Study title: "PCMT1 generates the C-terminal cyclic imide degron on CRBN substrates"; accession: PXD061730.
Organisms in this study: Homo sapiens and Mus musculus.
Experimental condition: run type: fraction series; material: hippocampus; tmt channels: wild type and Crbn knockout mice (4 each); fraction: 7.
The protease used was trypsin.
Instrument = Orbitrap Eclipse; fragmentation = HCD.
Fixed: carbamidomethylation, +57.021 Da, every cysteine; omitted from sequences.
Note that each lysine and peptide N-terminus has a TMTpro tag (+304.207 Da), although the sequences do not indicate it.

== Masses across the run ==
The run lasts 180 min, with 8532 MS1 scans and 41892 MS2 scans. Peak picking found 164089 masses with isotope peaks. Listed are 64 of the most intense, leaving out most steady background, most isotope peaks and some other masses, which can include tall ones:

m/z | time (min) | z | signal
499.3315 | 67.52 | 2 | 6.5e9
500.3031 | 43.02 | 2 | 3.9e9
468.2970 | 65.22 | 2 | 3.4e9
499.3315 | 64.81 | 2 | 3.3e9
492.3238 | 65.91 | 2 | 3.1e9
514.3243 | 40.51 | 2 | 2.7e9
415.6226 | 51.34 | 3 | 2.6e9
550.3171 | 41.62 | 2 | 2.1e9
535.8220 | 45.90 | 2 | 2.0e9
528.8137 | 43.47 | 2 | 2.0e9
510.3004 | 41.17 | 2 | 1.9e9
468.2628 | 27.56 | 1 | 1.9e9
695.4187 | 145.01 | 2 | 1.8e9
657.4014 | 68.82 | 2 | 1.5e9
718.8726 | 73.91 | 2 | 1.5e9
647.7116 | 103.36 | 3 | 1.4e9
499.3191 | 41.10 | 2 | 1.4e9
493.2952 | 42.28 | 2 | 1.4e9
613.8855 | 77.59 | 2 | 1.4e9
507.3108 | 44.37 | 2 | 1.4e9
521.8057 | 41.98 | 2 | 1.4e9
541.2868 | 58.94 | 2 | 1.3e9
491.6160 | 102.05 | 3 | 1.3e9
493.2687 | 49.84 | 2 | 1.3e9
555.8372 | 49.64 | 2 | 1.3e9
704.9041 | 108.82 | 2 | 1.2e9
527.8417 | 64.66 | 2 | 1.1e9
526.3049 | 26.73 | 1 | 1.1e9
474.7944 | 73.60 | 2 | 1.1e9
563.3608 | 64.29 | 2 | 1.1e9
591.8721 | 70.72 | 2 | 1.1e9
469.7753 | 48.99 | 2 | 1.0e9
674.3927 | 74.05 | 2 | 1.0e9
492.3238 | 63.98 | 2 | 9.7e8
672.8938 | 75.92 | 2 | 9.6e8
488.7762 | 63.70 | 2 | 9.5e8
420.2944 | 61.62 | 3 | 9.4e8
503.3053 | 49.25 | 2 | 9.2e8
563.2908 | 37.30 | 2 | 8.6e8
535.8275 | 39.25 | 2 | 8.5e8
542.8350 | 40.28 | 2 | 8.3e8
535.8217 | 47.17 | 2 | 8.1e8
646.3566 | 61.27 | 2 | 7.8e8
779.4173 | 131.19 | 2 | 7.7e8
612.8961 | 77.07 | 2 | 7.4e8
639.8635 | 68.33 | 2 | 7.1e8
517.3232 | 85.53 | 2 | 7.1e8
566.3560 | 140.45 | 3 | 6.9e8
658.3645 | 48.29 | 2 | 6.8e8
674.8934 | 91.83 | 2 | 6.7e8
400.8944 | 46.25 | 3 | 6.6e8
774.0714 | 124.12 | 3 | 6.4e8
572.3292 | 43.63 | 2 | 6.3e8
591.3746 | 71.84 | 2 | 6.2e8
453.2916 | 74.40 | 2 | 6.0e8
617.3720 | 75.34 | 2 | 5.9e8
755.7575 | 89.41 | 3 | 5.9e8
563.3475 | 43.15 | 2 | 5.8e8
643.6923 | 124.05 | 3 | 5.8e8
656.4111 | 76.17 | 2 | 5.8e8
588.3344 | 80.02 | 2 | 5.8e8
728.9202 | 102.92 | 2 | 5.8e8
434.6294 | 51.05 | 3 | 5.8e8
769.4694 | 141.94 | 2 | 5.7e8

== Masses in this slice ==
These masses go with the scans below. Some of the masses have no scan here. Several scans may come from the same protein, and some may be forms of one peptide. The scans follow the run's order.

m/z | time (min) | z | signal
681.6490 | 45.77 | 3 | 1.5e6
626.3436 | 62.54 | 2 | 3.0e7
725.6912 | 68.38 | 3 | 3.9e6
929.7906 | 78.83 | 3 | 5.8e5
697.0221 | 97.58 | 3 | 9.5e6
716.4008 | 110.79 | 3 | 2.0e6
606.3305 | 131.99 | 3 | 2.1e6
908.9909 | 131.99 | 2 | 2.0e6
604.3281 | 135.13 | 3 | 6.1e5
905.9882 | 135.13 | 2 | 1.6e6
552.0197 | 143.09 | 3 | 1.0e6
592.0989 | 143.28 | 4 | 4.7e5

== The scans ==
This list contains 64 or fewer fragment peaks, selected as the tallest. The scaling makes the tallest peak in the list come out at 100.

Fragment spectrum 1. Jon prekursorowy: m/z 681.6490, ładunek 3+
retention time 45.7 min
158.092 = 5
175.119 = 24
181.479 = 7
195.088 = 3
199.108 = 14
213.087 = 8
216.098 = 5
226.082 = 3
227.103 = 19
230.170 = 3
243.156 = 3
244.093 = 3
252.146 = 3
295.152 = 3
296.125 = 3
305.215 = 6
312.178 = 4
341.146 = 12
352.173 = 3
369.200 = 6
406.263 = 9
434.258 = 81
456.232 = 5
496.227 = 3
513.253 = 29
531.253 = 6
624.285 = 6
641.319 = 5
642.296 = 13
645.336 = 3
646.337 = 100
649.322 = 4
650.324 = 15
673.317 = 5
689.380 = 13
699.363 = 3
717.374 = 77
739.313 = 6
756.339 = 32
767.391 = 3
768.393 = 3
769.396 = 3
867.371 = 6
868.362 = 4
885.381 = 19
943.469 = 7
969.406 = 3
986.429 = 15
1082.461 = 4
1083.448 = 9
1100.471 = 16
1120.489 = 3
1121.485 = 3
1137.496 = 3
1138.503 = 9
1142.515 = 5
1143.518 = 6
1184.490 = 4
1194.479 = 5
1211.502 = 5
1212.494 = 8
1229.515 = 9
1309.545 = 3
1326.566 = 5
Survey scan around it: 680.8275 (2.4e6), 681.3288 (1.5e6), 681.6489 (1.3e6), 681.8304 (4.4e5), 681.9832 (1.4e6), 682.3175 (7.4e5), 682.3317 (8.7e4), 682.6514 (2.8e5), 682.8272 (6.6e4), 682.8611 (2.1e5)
Candidate sequences:
- EPDAPENTENEGSGHR: secure, 99%
Protein: Uncharacterized protein C9orf85 homolog (Q9CQ90)
Identified fragments: 158.092: y1-NH3; 175.119: y1; 195.088: internal-GH; 199.108: internal-PE-CO; 213.087: internal-PD; 216.098: internal-NT; 226.082: internal-EN-H2O; 227.103: internal-PE; 244.093: internal-EN; 295.152: y2-NH3; 305.215: cleaved tag; 312.178: y2; 341.146: internal-PEN; 352.173: y3-NH3; 369.200: y3; 406.263: a1; 434.258: b1; 456.232: y4; 496.227: y5-NH3; 513.253: y5; 624.285: y6-H2O; 642.296: y6; 646.337: b3; 689.380: a4; 699.363: b4-H2O; 717.374: b4; 739.313: y7-NH3; 756.339: y7; 867.371: y8-H2O; 868.362: y8-NH3; 885.381: y8; 943.469: b6; 969.406: y9-NH3; 986.429: y9; 1082.461: y10-H2O; 1083.448: y10-NH3; 1100.471: y10; 1211.502: y11-H2O; 1212.494: y11-NH3; 1229.515: y11; 1309.545: y12-NH3; 1326.566: y12

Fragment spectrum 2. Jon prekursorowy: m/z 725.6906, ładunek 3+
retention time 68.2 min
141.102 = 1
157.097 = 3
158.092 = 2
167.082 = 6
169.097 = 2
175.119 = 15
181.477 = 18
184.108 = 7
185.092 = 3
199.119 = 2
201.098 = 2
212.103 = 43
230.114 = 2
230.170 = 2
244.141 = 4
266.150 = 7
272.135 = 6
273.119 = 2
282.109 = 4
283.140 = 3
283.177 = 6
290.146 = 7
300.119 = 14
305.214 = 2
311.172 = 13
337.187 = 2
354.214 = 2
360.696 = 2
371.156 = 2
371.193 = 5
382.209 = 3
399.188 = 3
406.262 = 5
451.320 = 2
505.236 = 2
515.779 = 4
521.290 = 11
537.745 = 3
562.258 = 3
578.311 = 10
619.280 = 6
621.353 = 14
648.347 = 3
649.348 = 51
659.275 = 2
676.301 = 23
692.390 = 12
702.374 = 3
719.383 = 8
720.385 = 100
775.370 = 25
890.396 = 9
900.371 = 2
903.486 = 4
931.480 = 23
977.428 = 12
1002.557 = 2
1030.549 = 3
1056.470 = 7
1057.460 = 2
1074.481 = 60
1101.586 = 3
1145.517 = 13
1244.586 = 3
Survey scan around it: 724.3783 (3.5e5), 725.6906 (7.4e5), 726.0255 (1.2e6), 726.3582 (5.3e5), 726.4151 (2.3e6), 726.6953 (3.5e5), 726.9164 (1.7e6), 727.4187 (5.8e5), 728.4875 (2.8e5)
Candidate sequences:
- TDGAAPNVAPSDVGGGGGTN[+0.9840]R: secure, 99%
Protein: Contactin-1 (Cntn1, P12960)
Identified fragments: 141.102: internal-AP-CO; 157.097: internal-VG; 158.092: y1-NH3; 167.082: internal-PS-H2O; 169.097: internal-AP; 175.119: y1; 184.108: internal-PN-CO; 185.092: internal-PS; 212.103: internal-PN; 272.135: y2-H2O; 273.119: y2-NH3; 282.109: internal-PSD-H2O; 283.140: internal-APN; 290.146: y2; 300.119: internal-PSD; 305.214: cleaved tag; 311.172: internal-PNV; 371.156: internal-APSD; 382.209: internal-APNV; 399.188: internal-PSDV; 406.262: b1; 505.236: y5; 521.290: b2; 537.745: y12 2+; 562.258: y6; 578.311: b3; 619.280: y7; 621.353: a4; 649.348: b4; 659.275: y8-NH3; 676.301: y8; 692.390: a5; 702.374: b5-H2O; 720.385: b5; 775.370: y9; 890.396: y10; 903.486: a7; 931.480: b7; 977.428: y11; 1002.557: a8; 1030.549: b8; 1056.470: y12-H2O; 1057.460: y12-NH3; 1074.481: y12; 1101.586: b9; 1145.517: y13; 1244.586: y14

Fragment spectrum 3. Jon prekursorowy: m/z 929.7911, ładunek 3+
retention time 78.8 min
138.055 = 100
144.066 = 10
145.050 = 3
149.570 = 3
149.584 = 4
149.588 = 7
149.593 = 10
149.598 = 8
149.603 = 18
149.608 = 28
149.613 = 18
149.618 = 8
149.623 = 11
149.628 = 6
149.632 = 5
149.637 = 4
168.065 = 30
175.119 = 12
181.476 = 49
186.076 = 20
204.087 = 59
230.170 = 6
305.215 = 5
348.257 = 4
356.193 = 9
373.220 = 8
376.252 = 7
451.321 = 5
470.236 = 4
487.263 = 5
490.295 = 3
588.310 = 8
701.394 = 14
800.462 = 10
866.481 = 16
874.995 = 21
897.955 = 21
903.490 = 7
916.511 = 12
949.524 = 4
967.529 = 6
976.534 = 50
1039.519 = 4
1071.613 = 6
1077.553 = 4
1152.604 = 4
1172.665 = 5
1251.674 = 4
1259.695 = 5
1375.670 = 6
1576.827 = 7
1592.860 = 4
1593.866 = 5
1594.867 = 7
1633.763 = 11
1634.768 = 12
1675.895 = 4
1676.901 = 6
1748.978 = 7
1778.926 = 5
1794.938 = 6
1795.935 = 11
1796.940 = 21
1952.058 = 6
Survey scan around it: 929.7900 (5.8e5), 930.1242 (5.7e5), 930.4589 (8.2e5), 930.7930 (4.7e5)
Candidate sequences:
- ANSTGTLVITNPTR, glycosylated (about 1038 Da of glycan, composition uncertain): probable, 90%
Protein: Contactin-1 (Cntn1, P12960)
Identified fragments: 138.055: HexNAc fragment; 144.066: HexNAc fragment; 168.065: HexNAc-2H2O; 175.119: y1; 186.076: HexNAc-H2O; 204.087: HexNAc; 305.215: cleaved tag; 348.257: a1; 356.193: y3-NH3; 373.220: y3; 376.252: b1; 470.236: y4-NH3; 487.263: y4; 490.295: b2; 588.310: y5; 701.394: y6; 800.462: y7; 874.995: Y0 2+; 949.524: b7; 976.534: Y1 2+; 1071.613: y10; 1172.665: y11; 1259.695: y12; 1748.978: Y0; 1952.058: Y1

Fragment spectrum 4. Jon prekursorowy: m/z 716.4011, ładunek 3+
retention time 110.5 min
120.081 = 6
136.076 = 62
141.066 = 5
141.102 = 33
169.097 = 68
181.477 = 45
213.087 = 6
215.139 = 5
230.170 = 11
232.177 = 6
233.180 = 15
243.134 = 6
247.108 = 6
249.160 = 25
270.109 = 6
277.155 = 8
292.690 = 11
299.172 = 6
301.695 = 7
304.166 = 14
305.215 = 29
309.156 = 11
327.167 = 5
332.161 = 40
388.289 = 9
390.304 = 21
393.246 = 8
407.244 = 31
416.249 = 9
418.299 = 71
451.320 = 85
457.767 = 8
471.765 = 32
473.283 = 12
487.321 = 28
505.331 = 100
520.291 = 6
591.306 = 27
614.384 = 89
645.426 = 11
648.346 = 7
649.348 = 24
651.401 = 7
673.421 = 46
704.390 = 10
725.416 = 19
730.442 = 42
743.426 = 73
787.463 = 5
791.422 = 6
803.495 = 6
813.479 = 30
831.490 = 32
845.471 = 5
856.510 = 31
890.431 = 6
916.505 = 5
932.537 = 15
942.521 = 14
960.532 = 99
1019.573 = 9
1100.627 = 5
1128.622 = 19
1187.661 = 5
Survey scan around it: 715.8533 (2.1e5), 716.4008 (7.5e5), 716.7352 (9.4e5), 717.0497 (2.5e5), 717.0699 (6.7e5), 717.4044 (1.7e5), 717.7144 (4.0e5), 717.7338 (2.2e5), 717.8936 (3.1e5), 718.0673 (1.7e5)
Candidate sequences:
- ISPAGTEPAYIEYK: secure, 99%
Protein: Disco-interacting protein 2 homolog B (Dip2b, Q3UH60)
Identified fragments: 136.076: Imm-Y; 141.102: internal-PA-CO; 169.097: internal-PA; 215.139: internal-IE-CO; 243.134: internal-IE; 249.160: internal-YI-CO; 277.155: internal-YI; 305.215: cleaved tag; 327.167: internal-PAGT; 332.161: internal-PAY; 390.304: a1; 418.299: b1; 451.320: y1; 487.321: b2-H2O; 505.331: b2; 614.384: y2; 645.426: a4; 673.421: b4; 725.416: y3-H2O; 730.442: b5; 743.426: y3; 803.495: a6; 813.479: b6-H2O; 831.490: b6; 856.510: y4; 932.537: a7; 942.521: b7-H2O; 960.532: b7; 1019.573: y5; 1100.627: a9; 1128.622: b9; 1187.661: y7

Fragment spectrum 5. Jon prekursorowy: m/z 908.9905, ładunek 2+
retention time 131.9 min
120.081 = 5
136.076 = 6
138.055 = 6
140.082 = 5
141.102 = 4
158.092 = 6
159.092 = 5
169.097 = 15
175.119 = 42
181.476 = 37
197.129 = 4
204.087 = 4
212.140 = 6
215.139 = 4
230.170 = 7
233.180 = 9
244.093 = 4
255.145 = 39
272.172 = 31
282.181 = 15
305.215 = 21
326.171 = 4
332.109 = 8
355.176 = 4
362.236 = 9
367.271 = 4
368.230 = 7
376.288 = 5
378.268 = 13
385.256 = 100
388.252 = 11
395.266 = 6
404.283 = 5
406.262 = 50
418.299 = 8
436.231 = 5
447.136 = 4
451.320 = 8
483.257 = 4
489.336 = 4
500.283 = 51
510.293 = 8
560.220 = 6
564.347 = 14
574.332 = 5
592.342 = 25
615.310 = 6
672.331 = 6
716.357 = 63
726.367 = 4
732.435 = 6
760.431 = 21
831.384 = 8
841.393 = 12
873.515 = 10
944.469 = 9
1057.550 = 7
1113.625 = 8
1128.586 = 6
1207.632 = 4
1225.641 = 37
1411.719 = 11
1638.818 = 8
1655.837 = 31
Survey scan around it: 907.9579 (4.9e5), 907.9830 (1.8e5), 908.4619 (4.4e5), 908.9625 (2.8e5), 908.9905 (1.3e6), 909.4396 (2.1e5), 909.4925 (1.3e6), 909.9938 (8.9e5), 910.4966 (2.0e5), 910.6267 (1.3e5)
Candidate sequences:
- TWPAIIDTDDLPR: secure, 99%
Protein: Disco-interacting protein 2 homolog B (Dip2b, Q3UH60)
Identified fragments: 141.102: internal-PA-CO; 158.092: y1-NH3; 159.092: Imm-W; 169.097: internal-PA; 175.119: y1; 255.145: y2-NH3; 272.172: y2; 282.181: internal-PAI; 305.215: cleaved tag; 326.171: internal-DLP; 332.109: internal-DTD; 355.176: internal-WPA; 368.230: y3-NH3; 378.268: a1; 385.256: y3; 395.266: internal-PAII; 406.262: b1; 447.136: internal-DTDD; 483.257: y4-NH3; 500.283: y4; 510.293: internal-PAIID; 564.347: a2; 574.332: b2-H2O; 592.342: b2; 615.310: y5; 716.357: y6; 732.435: a4; 760.431: b4; 831.384: y7; 873.515: b5; 944.469: y8; 1057.550: y9; 1128.586: y10; 1207.632: y11-H2O; 1225.641: y11; 1411.719: y12

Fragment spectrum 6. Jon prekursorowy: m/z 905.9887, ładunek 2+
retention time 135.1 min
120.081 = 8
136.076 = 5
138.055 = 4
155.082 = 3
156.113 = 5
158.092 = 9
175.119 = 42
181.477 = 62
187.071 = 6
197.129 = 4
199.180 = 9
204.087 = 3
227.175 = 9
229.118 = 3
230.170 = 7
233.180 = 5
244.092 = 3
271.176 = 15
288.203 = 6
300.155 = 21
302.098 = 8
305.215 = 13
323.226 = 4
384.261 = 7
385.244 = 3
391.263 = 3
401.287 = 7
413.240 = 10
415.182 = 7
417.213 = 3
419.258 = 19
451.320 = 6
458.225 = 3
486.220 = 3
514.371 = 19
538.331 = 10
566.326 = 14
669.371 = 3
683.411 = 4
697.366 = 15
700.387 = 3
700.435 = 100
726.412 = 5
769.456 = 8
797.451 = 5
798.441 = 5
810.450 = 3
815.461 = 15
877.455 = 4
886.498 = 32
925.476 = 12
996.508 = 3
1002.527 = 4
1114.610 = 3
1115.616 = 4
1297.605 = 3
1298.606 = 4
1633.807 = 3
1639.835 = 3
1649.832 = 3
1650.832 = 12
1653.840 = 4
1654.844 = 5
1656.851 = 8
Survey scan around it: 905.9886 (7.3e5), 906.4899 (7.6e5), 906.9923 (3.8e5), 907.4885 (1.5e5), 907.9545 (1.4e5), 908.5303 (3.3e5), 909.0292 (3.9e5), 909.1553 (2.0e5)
Candidate sequences:
- NFMLDAN[+0.9840]GELLIR: secure, 99%
Protein: Contactin-1 (Cntn1, P12960)
Identified fragments: 120.081: Imm-F; 158.092: y1-NH3; 175.119: y1; 187.071: internal-DA; 199.180: internal-LL-CO; 227.175: internal-LL; 229.118: internal-LD; 244.092: internal-AN[+0.9840]G; 271.176: y2-NH3; 288.203: y2; 300.155: internal-LDA; 302.098: internal-DAN[+0.9840]; 305.215: cleaved tag; 384.261: y3-NH3; 391.263: a1; 401.287: y3; 413.240: internal-GELL; 415.182: internal-LDAN[+0.9840]; 419.258: b1; 514.371: y4; 538.331: a2; 566.326: b2; 669.371: a3; 683.411: y6-NH3; 697.366: b3; 700.435: y6; 797.451: y7-H2O; 798.441: y7-NH3; 810.450: b4; 815.461: y7; 886.498: y8; 925.476: b5; 996.508: b6; 1114.610: y10; 1115.616: y10 M+1; 1297.605: b9; 1298.606: b9 M+1

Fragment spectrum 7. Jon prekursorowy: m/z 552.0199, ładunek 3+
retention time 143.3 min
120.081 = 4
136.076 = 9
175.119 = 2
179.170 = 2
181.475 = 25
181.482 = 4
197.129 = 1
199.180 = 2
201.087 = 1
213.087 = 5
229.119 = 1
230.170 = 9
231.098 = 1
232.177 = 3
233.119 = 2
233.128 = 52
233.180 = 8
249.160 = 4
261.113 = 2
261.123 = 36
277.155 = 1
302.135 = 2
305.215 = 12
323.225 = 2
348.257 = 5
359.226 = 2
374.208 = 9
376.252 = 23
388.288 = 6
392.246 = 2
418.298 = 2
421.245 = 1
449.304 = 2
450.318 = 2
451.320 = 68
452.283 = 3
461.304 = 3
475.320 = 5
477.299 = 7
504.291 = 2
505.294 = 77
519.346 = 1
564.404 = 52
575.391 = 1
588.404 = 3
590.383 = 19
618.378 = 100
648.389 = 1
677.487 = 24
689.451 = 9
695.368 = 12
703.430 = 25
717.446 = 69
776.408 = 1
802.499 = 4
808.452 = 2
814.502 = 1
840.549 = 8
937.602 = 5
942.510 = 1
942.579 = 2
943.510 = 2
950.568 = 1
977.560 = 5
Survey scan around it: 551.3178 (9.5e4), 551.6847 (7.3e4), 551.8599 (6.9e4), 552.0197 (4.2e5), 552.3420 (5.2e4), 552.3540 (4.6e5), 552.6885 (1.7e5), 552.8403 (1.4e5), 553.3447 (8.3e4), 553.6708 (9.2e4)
Candidate sequences:
- AELVPYLLK: secure, 99%
Protein: DnaJ heat shock protein family (Hsp40) member C13 (Dnajc13, D4AFX7)
Identified fragments: 136.076: Imm-Y; 197.129: internal-VP; 233.128: internal-PY-CO; 249.160: internal-YL-CO; 261.123: internal-PY; 277.155: internal-YL; 305.215: cleaved tag; 348.257: a1; 374.208: internal-PYL; 376.252: b1; 451.320: y1; 477.299: a2; 505.294: b2; 564.404: y2; 590.383: a3; 618.378: b3; 677.487: y3; 689.451: a4; 717.446: b4; 814.502: b5; 840.549: y4; 937.602: y5; 977.560: b6

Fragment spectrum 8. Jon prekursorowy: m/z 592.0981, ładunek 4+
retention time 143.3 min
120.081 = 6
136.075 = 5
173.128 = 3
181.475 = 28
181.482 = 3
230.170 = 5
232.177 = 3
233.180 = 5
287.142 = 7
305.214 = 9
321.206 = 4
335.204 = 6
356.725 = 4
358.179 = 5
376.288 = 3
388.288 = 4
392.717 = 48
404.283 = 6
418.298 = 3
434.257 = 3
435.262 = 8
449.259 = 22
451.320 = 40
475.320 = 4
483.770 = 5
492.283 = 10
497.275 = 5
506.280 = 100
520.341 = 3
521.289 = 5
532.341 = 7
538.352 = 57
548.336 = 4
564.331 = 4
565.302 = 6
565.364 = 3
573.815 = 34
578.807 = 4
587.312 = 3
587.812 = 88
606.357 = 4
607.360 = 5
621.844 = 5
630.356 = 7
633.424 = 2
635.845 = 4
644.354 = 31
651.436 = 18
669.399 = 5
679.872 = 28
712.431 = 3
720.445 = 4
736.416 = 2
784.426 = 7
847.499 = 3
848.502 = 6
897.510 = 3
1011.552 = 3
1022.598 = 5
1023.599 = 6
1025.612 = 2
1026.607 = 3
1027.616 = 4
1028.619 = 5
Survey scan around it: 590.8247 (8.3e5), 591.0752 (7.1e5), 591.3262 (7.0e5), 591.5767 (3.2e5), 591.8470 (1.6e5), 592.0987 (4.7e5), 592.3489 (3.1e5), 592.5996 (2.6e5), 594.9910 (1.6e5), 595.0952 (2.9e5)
Candidate sequences:
- VAGHDINYLALSGVLSK: secure, 99%
Protein: Alpha-methylacyl-CoA racemase (Amacr, O09174)
Identified fragments: 136.075: Imm-Y; 305.214: cleaved tag; 335.204: b4 2+; 376.288: a1; 392.717: b5 2+; 404.283: b1; 449.259: b6 2+; 451.320: y1; 475.320: b2; 497.275: b7-H2O 2+; 506.280: b7 2+; 520.341: y2-H2O; 532.341: b3; 538.352: y2; 578.807: b8-H2O 2+; 587.812: b8 2+; 633.424: y3-H2O; 635.845: b9-NH3 2+; 644.354: b9 2+; 651.436: y3; 669.399: b4; 679.872: b10 2+; 736.416: b11 2+; 784.426: b5; 897.510: b6; 1011.552: b7

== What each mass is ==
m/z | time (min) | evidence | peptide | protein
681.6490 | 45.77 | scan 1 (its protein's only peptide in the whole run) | EPDAPENTENEGSGHR | Uncharacterized protein C9orf85 homolog (Q9CQ90) (rests on one peptide)
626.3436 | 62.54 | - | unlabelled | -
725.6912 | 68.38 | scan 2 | TDGAAPNVAPSDVGGGGGTN[+0.9840]R | Cntn1
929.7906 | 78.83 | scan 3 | ANSTGTLVITNPTR, glycosylated (about 1038 Da of glycan, composition uncertain) | Cntn1
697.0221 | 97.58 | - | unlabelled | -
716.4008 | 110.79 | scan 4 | ISPAGTEPAYIEYK | Dip2b
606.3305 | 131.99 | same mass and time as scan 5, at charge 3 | TWPAIIDTDDLPR | Dip2b
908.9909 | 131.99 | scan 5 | TWPAIIDTDDLPR | Dip2b
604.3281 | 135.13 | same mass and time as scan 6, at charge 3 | NFMLDAN[+0.9840]GELLIR | Cntn1
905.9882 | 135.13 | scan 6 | NFMLDAN[+0.9840]GELLIR | Cntn1
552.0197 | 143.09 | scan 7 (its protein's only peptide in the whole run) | AELVPYLLK | Dnajc13 (rests on one peptide)
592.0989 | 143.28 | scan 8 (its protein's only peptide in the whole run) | VAGHDINYLALSGVLSK | Amacr (rests on one peptide)

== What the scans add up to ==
- Scans 2, 3 and 6: 3 peptides of Contactin-1 (Cntn1, P12960). These scans cover residues 493-506, 561-573 and 703-723 of its 1020 residues.
- Scans 4 and 5: 2 peptides of Disco-interacting protein 2 homolog B (Dip2b, Q3UH60). These scans cover residues 504-517 and 1124-1136 of its 1574 residues.